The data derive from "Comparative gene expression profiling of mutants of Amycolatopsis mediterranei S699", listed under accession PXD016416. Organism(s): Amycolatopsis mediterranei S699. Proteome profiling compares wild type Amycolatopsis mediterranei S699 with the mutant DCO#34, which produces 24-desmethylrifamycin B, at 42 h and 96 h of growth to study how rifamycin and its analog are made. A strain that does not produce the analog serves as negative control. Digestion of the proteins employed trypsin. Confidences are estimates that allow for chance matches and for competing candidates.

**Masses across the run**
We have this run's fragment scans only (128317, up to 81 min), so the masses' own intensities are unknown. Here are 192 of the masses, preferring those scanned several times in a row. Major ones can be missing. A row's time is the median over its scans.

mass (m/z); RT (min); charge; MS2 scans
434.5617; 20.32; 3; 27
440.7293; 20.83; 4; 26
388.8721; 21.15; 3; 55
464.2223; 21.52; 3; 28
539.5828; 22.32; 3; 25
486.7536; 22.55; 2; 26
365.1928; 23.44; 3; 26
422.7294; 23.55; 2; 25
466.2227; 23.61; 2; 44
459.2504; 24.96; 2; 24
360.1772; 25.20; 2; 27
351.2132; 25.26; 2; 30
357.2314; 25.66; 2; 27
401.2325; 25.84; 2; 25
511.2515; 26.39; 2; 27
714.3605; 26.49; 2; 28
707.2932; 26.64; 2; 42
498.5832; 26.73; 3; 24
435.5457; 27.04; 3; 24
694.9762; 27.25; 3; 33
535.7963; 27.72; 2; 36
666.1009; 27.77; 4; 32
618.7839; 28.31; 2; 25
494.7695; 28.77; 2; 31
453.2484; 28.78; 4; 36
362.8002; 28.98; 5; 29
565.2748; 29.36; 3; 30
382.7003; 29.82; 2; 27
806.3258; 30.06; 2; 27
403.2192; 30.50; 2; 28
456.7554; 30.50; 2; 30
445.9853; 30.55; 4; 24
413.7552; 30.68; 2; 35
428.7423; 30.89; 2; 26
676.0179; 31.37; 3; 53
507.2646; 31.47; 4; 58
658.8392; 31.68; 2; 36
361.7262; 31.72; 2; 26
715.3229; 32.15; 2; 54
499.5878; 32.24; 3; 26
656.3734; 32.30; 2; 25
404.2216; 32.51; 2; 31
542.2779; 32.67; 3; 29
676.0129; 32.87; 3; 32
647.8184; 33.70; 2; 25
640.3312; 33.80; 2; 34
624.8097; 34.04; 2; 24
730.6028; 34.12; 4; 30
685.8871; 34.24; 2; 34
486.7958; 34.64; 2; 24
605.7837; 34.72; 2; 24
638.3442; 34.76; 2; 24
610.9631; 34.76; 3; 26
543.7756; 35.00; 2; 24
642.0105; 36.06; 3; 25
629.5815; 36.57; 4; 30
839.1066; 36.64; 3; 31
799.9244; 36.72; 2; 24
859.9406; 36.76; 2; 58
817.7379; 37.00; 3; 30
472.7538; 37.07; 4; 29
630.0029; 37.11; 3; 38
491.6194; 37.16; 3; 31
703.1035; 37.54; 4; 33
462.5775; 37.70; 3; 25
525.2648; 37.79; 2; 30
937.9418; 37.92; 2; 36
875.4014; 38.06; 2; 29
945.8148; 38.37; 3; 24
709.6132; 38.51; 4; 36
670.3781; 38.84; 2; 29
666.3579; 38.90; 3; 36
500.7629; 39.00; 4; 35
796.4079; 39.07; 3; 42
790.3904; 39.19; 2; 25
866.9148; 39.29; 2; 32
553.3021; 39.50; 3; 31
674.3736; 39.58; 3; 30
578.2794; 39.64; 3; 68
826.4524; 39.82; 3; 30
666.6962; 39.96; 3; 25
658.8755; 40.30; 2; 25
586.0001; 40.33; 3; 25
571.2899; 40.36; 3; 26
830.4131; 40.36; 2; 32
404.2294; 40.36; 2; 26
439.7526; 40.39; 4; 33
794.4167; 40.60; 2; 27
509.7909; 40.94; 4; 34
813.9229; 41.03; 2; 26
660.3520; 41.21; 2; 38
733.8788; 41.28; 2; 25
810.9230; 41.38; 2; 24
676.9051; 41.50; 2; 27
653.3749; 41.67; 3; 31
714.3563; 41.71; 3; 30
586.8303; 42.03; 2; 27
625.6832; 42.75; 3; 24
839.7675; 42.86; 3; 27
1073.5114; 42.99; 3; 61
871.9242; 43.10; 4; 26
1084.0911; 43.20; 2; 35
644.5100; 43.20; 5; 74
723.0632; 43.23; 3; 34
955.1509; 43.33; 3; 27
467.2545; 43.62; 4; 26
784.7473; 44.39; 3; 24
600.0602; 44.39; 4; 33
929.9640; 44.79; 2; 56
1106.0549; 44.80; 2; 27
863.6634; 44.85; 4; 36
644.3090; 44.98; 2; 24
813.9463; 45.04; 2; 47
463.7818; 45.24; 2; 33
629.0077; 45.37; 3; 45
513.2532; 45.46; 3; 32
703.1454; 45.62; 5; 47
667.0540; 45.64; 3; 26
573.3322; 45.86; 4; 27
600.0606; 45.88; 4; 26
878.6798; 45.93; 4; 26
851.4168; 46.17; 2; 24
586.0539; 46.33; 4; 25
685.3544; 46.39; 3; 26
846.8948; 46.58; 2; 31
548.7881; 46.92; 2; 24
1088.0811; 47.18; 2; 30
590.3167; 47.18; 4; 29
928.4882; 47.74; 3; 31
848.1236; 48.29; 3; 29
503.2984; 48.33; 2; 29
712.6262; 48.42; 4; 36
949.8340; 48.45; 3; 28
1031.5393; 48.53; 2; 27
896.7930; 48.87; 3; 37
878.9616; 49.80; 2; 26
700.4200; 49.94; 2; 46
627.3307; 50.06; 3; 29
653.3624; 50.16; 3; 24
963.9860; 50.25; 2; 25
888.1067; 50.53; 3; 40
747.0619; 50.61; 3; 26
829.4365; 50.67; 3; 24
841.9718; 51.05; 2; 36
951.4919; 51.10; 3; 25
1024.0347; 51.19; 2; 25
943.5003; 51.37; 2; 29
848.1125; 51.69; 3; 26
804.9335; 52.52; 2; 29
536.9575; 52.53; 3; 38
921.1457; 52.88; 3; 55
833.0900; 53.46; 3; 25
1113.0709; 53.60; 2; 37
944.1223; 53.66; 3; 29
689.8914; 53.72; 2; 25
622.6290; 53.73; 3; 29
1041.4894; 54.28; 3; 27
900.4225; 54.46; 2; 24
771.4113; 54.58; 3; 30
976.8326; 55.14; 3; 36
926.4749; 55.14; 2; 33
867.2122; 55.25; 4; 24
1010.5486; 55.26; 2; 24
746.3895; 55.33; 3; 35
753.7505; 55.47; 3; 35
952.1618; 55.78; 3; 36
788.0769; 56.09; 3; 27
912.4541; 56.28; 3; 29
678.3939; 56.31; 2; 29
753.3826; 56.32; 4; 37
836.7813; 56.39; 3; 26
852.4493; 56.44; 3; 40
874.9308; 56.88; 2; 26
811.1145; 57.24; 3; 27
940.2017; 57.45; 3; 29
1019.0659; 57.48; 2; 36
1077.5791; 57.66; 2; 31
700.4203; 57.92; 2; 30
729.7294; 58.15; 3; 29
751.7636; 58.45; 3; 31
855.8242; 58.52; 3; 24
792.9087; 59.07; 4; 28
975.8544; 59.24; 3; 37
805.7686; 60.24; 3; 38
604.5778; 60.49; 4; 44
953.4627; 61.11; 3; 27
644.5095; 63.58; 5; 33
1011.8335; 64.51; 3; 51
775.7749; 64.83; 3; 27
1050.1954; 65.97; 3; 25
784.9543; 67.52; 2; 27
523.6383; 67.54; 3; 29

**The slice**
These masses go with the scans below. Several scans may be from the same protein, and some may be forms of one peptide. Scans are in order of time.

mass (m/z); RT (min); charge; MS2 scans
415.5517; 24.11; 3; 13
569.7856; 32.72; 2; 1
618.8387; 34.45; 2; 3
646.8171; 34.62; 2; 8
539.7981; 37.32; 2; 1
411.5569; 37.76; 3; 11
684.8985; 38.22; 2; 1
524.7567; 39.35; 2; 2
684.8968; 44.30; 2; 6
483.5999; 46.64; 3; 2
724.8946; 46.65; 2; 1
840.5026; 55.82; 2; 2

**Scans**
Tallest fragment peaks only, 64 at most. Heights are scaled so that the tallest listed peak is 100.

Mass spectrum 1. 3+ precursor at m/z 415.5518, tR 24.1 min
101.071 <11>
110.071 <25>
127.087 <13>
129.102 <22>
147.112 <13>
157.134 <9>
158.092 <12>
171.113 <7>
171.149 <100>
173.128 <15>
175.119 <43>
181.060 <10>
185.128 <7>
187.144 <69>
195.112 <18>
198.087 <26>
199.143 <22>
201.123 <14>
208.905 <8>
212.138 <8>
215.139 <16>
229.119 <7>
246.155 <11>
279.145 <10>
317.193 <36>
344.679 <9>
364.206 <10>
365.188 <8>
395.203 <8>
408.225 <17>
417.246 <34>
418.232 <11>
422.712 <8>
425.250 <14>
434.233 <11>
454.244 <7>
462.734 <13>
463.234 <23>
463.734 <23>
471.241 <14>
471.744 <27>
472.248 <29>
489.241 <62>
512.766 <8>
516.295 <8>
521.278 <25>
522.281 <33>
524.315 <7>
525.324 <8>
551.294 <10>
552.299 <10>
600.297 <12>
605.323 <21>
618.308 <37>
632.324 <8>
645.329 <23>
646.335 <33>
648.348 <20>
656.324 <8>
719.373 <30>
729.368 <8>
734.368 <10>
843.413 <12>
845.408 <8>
Ion assignments: no ion series assigned
Possible identities: no reliable match

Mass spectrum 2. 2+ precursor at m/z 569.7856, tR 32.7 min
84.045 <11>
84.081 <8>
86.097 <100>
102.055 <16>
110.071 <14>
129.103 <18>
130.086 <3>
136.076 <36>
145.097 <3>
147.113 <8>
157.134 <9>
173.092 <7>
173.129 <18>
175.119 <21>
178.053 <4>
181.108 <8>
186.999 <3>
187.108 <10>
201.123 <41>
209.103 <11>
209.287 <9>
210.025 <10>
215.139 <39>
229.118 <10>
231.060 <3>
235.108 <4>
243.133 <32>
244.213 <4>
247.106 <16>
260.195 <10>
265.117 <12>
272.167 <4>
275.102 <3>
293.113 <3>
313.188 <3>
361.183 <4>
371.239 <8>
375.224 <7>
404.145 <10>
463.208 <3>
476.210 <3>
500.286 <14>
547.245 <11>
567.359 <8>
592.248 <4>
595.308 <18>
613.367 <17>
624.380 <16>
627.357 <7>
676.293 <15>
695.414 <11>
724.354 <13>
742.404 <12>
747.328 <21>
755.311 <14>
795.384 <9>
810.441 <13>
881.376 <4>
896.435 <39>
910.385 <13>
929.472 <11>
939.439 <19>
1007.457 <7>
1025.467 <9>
Ion assignments:
y1 +K 147.113
y2 +L 260.195
y3 +D 375.224
y5 +GY 595.308
y6 +E 724.354
y7 +A 795.384
y8 +T 896.435
b2 +IE 243.133
y1-H2O 129.103
y1-NH3 130.086
a2 215.139
imm. E-H2O 84.045
imm. K-NH3 84.081
imm. L/I 86.097
imm. E 102.055
imm. Y 136.076
Possible identities: {"IETAEGYDLK": "firm"}
Protein: Acyl-CoA dehydrogenase (RAM_15955, A0A9R0U8D1)

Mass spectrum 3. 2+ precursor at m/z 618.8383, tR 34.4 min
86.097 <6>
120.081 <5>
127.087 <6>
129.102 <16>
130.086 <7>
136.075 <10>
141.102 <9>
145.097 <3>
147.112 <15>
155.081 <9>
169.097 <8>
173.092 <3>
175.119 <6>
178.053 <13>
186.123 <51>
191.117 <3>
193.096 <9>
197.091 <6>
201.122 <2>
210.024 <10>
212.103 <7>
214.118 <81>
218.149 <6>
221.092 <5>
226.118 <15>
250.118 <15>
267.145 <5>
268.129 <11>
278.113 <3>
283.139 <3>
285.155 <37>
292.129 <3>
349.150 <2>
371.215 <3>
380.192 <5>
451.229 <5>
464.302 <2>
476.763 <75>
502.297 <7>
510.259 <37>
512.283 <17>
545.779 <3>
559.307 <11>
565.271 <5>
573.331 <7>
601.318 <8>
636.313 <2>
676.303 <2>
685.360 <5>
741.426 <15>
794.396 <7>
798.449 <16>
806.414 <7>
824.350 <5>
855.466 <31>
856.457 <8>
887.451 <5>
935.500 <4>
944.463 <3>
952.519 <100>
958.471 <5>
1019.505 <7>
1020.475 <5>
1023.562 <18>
Ion assignments:
y1 +K 147.112
y5 502.297
y6 +A 573.331
y8 +PA 741.426
y8^2 371.215
y9 +G 798.449
y10 +G 855.466
y11 +P 952.519
y11^2 476.763
y12 +A 1023.562
y12^2 512.283
b2 +NV 214.118
b3 +A 285.155
y1-H2O 129.102
y1-NH3 130.086
y11-NH3 935.500
b2-NH3 197.091
b3-H2O 267.145
b3-NH3 268.129
a2 186.123
int. PG-CO 127.087
int. AP-CO 141.102
int. PG 155.081
int. AP 169.097
int. PGG 212.103
int. APG 226.118
int. APGG 283.139
int. PGGPA 380.192
int. PGGPAA 451.229
imm. L/I 86.097
Possible identities: {"NVAPGGPAANAGIK": "firm"}
Protein: Serine protease (RAM_05435, A0A9R0U6G6)

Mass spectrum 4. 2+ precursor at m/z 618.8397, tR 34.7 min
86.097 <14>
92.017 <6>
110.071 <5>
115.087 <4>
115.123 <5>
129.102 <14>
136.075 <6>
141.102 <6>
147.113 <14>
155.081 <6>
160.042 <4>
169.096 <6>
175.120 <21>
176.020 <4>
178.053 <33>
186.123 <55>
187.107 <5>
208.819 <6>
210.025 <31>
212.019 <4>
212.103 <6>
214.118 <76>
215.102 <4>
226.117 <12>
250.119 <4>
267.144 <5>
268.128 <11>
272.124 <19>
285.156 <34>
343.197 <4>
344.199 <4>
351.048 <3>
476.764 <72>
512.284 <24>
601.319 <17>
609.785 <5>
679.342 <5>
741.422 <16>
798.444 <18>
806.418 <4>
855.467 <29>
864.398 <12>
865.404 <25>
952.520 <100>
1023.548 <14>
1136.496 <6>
Same precursor as scan 3 and at about the same time. Recurring here: scan 3's y1, y8, y9, y10, y11, y11^2, y12 and y12^2.
Ion assignments:
y1 +K 147.113
y8 741.422
y9 +G 798.444
y10 +G 855.467
y11 +P 952.520
y11^2 476.764
y12 +A 1023.548
y12^2 512.284
b2 +NV 214.118
b3 +A 285.156
y1-H2O 129.102
b3-H2O 267.144
b3-NH3 268.128
a2 186.123
int. AP-CO 141.102
int. PG 155.081
int. AP 169.096
int. PGG 212.103
int. APG 226.117
imm. L/I 86.097
Possible identities: {"NVAPGGPAANAGIK": "good"}
Protein: Serine protease (RAM_05435, A0A9R0U6G6)

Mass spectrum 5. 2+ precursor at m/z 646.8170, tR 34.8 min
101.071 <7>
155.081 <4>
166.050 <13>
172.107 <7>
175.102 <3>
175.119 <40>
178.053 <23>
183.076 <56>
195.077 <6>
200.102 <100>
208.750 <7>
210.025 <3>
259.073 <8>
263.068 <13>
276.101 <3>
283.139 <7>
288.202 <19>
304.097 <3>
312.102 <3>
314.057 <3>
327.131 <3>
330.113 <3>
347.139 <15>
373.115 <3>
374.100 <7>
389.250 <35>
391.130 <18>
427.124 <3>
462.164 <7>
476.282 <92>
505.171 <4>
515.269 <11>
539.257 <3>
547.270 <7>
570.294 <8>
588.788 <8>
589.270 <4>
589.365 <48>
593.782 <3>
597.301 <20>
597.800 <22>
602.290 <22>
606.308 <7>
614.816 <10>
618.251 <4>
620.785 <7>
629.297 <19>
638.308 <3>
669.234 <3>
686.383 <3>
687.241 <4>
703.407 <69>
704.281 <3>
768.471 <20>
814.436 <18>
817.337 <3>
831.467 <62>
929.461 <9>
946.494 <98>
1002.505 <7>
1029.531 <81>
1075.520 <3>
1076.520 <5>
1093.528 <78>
Ion assignments: no ion series assigned
Possible identities: no confident match

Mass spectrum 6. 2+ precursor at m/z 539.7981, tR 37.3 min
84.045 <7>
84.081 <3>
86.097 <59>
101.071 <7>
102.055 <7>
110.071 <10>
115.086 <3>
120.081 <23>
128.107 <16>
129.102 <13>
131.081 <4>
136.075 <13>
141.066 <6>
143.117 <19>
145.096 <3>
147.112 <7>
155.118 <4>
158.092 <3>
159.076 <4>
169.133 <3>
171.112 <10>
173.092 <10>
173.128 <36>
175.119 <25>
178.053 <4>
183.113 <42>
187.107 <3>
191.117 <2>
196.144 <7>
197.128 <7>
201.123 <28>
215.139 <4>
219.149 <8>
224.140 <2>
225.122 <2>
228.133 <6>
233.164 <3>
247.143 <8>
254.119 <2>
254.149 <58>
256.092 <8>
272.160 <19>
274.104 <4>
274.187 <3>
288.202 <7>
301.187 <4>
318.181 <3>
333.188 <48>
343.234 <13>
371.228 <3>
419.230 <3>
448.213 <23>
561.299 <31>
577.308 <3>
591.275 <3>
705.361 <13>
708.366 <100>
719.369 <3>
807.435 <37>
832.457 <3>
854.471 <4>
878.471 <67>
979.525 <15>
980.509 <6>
Ion assignments:
y1 +R 175.119
y3 +GT 333.188
y4 +D 448.213
y5 +I 561.299
y6 +F 708.366
y7 +V 807.435
y8 +A 878.471
y9 +T 979.525
b2 +VT 201.123
b3 +A 272.160
b4 +V 371.228
y1-NH3 158.092
b2-H2O 183.113
b3-H2O 254.149
a2 173.128
a4 343.234
int. GT-CO 131.081
int. GT-H2O 141.066
int. AV-CO 143.117
int. TA-CO 145.096
int. GT 159.076
int. AV 171.112
int. TA 173.092
int. VF-CO 219.149
int. VF 247.143
int. DGT-H2O 256.092
int. DGT 274.104
int. AVF 318.181
int. TAVF 419.230
imm. L/I 86.097
imm. F 120.081
Possible identities: {"VTAVFIDGTR": "firm"}
Protein: Serine protease (RAM_05435, A0A9R0U6G6)

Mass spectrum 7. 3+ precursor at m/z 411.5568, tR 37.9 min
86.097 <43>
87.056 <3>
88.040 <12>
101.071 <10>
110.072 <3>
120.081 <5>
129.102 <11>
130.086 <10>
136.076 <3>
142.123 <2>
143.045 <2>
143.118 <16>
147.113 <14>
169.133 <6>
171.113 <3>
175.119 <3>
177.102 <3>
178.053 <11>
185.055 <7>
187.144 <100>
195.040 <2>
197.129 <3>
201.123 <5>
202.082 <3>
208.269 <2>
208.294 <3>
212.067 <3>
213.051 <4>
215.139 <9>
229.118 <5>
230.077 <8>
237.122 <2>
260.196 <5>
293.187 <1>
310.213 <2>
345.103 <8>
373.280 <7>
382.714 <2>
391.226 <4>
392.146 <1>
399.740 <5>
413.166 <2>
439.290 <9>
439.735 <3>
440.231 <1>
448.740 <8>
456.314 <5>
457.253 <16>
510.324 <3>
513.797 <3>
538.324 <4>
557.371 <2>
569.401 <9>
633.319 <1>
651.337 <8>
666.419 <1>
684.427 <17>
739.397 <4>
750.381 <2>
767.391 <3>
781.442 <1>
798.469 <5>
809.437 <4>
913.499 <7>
Ion assignments: no ion series assigned
Possible identities: none found

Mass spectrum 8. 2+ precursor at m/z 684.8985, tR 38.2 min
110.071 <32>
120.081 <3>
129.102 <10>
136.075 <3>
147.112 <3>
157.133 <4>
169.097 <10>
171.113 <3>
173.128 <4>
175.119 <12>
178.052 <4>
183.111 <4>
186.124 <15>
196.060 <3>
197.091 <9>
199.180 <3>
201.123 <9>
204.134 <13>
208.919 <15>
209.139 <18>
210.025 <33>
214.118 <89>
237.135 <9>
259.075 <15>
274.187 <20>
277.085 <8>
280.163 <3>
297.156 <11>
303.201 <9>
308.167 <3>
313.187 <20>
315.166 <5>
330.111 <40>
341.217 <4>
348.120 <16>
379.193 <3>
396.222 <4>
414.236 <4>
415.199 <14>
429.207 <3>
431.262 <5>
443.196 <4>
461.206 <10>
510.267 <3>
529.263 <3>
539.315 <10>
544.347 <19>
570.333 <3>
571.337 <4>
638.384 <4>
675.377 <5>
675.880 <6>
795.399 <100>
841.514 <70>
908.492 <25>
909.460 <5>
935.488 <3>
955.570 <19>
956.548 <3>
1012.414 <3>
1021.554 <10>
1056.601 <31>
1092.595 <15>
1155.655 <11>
Ion assignments:
y1 +K 147.112
y2 +G 204.134
y3 +V 303.201
y4 +Q 431.262
y5 +L 544.347
y8 +PTV 841.514
y9 +N 955.570
y10 +T 1056.601
y11 +V 1155.655
b2 +VN 214.118
b3 +V 313.187
b4 +T 414.236
y1-H2O 129.102
b2-NH3 197.091
b4-H2O 396.222
b5-H2O 510.267
a2 186.124
precursor-H2O^2 675.880
int. NVT-H2O 297.156
int. NVT 315.166
int. VLQ 341.217
int. NVTN 429.207
int. PTVLQ 539.315
int. PTVLQV 638.384
Possible identities: {"VNVTNPTVLQVGK": "firm"}
Protein: Serine protease (RAM_05435, A0A9R0U6G6)

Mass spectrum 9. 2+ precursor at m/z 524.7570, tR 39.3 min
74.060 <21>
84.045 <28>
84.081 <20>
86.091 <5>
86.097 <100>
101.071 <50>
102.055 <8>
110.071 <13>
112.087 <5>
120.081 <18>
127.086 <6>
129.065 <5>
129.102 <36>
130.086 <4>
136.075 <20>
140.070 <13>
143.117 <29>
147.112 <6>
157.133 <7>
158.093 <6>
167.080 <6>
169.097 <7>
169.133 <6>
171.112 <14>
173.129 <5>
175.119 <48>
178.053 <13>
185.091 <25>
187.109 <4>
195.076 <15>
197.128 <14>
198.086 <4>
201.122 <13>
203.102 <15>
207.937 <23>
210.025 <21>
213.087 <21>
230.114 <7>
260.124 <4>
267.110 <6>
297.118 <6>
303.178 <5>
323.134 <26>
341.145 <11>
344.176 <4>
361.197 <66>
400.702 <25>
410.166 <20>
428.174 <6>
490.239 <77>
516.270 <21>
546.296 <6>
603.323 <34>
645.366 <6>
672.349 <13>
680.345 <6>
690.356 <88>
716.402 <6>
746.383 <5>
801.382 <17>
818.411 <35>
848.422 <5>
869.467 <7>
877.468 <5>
Ion assignments:
y1 +R 175.119
y2 +W 361.197
y3 +E 490.239
y4 +I 603.323
y5 +S 690.356
y6 +Q 818.411
y1-NH3 158.093
y5-H2O 672.349
y6-NH3 801.382
y6-H2O^2 400.702
b2-H2O 213.087
b3-H2O 341.145
b4-H2O 428.174
a1 102.055
a2 203.102
int. SI-CO 173.129
int. SI 201.122
int. TQ 230.114
imm. T 74.060
imm. E-H2O 84.045
imm. L/I 86.097
imm. Q 101.071
imm. R-NH3 112.087
Possible identities: {"ETQSIEWR": "firm"}
Protein: Uncharacterized protein (RAM_47325, A0A9R0P8Q7)

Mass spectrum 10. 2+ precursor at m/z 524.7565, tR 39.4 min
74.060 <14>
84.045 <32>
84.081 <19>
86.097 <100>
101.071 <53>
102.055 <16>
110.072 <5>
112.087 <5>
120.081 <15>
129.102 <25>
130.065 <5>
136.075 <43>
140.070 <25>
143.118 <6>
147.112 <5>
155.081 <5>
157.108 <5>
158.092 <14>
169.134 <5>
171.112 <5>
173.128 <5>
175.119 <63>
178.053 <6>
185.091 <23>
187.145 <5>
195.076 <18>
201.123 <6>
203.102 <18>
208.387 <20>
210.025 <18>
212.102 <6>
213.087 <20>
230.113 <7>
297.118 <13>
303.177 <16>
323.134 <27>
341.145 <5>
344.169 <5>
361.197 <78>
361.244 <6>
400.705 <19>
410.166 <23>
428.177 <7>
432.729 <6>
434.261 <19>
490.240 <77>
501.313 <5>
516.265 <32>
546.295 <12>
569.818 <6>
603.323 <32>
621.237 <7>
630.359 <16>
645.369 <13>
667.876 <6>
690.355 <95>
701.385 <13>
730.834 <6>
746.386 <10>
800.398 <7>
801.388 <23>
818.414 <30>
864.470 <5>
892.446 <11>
Same precursor as scan 9 and at about the same time. Shared peaks include scan 9's y1, y2, y3, y4, y5 and y6.
Ion assignments:
y1 +R 175.119
y2 +W 361.197
y3 +E 490.240
y4 +I 603.323
y5 +S 690.355
y6 +Q 818.414
y1-H2O 157.108
y1-NH3 158.092
y2-NH3 344.169
y6-H2O 800.398
y6-NH3 801.388
y6-H2O^2 400.705
b2-H2O 213.087
b3-H2O 341.145
b4-H2O 428.177
a1 102.055
a2 203.102
int. SI-CO 173.128
int. SI 201.123
int. TQ-H2O 212.102
int. TQ 230.113
imm. T 74.060
imm. E-H2O 84.045
imm. L/I 86.097
imm. Q 101.071
imm. R-NH3 112.087
Possible identities: {"ETQSIEWR": "firm"}
Protein: Uncharacterized protein (RAM_47325, A0A9R0P8Q7)

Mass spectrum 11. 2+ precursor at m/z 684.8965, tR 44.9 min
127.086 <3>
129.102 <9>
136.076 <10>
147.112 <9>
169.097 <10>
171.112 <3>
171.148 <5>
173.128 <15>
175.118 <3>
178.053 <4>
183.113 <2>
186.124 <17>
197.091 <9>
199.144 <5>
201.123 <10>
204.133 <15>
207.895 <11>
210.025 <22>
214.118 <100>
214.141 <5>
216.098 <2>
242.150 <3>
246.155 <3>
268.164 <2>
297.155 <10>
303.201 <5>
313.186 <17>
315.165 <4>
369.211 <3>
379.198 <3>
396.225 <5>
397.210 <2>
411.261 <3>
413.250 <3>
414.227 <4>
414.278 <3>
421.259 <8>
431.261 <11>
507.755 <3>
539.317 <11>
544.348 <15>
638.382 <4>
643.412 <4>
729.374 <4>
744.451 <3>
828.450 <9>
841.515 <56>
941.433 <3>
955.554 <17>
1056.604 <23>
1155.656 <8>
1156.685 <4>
Same precursor as scan 8, but 7 min later. Shared peaks include that scan's y2, y3, y4, y5, y8, y9, y10 and y11.
Ion assignments:
y1 +K 147.112
y2 +G 204.133
y3 +V 303.201
y4 +Q 431.261
y5 +L 544.348
y6 +V 643.412
y7 +T 744.451
y8 +P 841.515
y8^2 421.259
y9 +N 955.554
y10 +T 1056.604
y11 +V 1155.656
b2 +VN 214.118
b3 +V 313.186
y1-H2O 129.102
y4-H2O 413.250
b2-NH3 197.091
b4-H2O 396.225
b4-NH3 397.210
a2 186.124
int. VT-CO 173.128
int. VT-H2O 183.113
int. VT 201.123
int. TN 216.098
int. LQ 242.150
int. NVT-H2O 297.155
int. NVT 315.165
int. PTVL 411.261
int. PTVLQ 539.317
int. PTVLQV 638.382
Possible identities: {"VNVTNPTVLQVGK": "firm"}
Protein: Serine protease (RAM_05435, A0A9R0U6G6)

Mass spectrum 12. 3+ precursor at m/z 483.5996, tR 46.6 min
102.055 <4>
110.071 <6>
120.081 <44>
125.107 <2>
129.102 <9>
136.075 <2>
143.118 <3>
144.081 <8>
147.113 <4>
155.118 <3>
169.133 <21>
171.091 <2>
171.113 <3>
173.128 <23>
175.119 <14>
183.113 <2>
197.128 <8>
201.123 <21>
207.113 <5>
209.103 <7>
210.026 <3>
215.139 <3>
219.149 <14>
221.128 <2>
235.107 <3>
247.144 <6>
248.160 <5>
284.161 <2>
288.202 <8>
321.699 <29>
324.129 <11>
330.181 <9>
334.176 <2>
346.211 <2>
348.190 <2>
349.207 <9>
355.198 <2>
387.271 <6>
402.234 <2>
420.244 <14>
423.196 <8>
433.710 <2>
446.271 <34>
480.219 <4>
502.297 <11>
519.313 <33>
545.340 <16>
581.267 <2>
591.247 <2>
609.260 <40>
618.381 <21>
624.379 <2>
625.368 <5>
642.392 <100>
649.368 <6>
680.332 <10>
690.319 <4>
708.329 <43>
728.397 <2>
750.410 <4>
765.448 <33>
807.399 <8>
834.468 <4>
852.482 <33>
Ion assignments:
y1 +R 175.119
y4 +SLA 446.271
y5 +V 545.340
y6 +P 642.392
y6^2 321.699
b2 +AH 209.103
b3 +D 324.129
b4 +V 423.196
b5 +G 480.219
b6 +E 609.260
b7 +V 708.329
b8 +V 807.399
y6-H2O 624.379
y6-NH3 625.368
b6-H2O 591.247
b7-H2O 690.319
a6 581.267
a7 680.332
int. VP-CO 169.133
int. SL-CO 173.128
int. SL-H2O 183.113
int. VP 197.128
int. SL 201.123
int. PVS 284.161
imm. E 102.055
imm. H 110.071
Possible identities: {"AHDVGEVVPVSLAR": "firm"}
Protein: Serine protease (RAM_05435, A0A9R0U6G6)

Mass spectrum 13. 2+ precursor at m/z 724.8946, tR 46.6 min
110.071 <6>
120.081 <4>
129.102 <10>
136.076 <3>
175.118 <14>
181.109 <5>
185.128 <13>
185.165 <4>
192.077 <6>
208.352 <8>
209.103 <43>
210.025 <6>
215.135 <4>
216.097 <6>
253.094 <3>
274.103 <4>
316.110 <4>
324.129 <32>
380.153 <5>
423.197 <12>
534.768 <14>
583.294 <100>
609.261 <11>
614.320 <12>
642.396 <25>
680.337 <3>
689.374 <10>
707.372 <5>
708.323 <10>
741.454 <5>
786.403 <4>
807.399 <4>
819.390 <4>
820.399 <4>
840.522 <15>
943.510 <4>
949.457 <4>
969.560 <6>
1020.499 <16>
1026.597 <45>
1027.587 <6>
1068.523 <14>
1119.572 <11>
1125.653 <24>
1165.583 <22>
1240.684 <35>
Same neutral mass as scan 12, in a different charge state and at about the same time. The peaks in common include that scan's b2, b3, b4, b6, b7, b8, y1 and y6.
Ion assignments:
y1 +R 175.118
y6 642.396
y7 +V 741.454
y8 +V 840.522
y9 +E 969.560
y10 +G 1026.597
y11 +V 1125.653
y12 +D 1240.684
y13^2 +H 689.374
b2 +AH 209.103
b3 +D 324.129
b4 +V 423.197
b6 +GE 609.261
b7 +V 708.323
b8 +V 807.399
a2 181.109
a7 680.337
int. LA 185.128
int. HD 253.094
imm. H 110.071
Possible identities: {"AHDVGEVVPVSLAR": "firm"}
Protein: Serine protease (RAM_05435, A0A9R0U6G6)

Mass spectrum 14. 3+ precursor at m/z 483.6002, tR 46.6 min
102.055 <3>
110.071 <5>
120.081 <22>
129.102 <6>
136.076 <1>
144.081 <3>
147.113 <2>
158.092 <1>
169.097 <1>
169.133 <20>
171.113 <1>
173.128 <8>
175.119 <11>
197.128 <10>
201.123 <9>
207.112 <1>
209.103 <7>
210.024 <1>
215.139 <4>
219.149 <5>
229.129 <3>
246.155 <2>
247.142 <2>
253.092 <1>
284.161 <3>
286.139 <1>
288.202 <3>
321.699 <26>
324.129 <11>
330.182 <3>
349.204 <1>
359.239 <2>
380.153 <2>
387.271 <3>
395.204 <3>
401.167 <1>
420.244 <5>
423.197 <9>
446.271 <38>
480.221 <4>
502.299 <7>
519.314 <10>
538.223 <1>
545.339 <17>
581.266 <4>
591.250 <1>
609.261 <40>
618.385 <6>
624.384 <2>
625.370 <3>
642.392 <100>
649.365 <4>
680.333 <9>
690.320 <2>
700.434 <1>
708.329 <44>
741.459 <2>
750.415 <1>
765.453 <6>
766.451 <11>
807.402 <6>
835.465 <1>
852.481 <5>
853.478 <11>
Same precursor as scan 12 and at about the same time. Shared peaks include scan 12's b6, b7, b8, y1, y4, y5, y6 and y6^2.
Ion assignments:
y1 +R 175.119
y2 +A 246.155
y3 +L 359.239
y4 +S 446.271
y5 +V 545.339
y6 +P 642.392
y6^2 321.699
y7 +V 741.459
b2 +AH 209.103
b3 +D 324.129
b4 +V 423.197
b5 +G 480.221
b6 +E 609.261
b7 +V 708.329
b8 +V 807.402
y1-NH3 158.092
y2-NH3 229.129
y6-H2O 624.384
y6-NH3 625.370
b6-H2O 591.250
b7-H2O 690.320
a4 395.204
a6 581.266
a7 680.333
int. VP-CO 169.133
int. SL-CO 173.128
int. VP 197.128
int. SL 201.123
int. HD 253.092
int. PVS 284.161
int. VGE 286.139
int. DVGE 401.167
imm. E 102.055
imm. H 110.071
Possible identities: {"AHDVGEVVPVSLAR": "firm"}
Protein: Serine protease (RAM_05435, A0A9R0U6G6)

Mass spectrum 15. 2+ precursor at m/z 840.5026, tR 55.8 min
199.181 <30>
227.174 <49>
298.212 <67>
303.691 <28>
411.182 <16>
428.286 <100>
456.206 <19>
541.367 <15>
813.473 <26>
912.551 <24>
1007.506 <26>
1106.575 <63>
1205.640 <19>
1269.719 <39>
Ion assignments:
y4 428.286
y5 +L 541.367
y8 +SQG 813.473
y9 +V 912.551
y12 +DEL 1269.719
b2 +LL 227.174
b3 +A 298.212
a2 199.181
Possible identities: {"LLAIDELVSQGLPLAK": "good"}
Protein: Uncharacterized protein (RAM_47325, A0A9R0P8Q7)

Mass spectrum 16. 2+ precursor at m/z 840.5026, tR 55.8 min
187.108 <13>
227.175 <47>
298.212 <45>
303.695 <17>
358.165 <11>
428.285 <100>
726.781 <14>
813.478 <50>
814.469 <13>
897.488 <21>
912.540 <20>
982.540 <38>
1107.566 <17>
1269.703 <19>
The same precursor as scan 15 and at about the same time. Shared peaks include that scan's b2, b3, y4, y8, y9 and y12.
Ion assignments:
y4 428.285
y8 813.478
y9 +V 912.540
y12 +DEL 1269.703
b2 +LL 227.175
b3 +A 298.212
int. VS 187.108
Possible identities: {"LLAIDELVSQGLPLAK": "good"}
Protein: Uncharacterized protein (RAM_47325, A0A9R0P8Q7)

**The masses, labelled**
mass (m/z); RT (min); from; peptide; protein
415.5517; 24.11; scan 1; not assigned; -
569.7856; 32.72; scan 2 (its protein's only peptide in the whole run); IETAEGYDLK; Acyl-CoA dehydrogenase (A0A9R0U8D1) (rests on one peptide)
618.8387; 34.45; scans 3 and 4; NVAPGGPAANAGIK; Serine protease (A0A9R0U6G6)
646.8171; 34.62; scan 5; not assigned; -
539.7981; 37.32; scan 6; VTAVFIDGTR; Serine protease (A0A9R0U6G6)
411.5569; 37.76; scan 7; not assigned; -
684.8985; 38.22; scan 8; VNVTNPTVLQVGK; Serine protease (A0A9R0U6G6)
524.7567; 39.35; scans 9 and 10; ETQSIEWR; Uncharacterized protein (A0A9R0P8Q7)
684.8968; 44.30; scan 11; VNVTNPTVLQVGK; Serine protease (A0A9R0U6G6)
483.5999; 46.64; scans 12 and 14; AHDVGEVVPVSLAR; Serine protease (A0A9R0U6G6)
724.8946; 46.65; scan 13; AHDVGEVVPVSLAR; Serine protease (A0A9R0U6G6)
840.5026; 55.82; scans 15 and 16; LLAIDELVSQGLPLAK; Uncharacterized protein (A0A9R0P8Q7)

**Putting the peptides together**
- Scans 3, 4, 6, 8, 11, 12, 13 and 14: 4 peptides of Serine protease (RAM_05435, A0A9R0U6G6). These scans cover residues 264-273, 292-304, 443-456 and 481-494 of its 508 residues.
- Scans 9, 10, 15 and 16: 2 peptides of Uncharacterized protein (RAM_47325, A0A9R0P8Q7). These scans cover residues 33-40 and 191-206 of its 469 residues.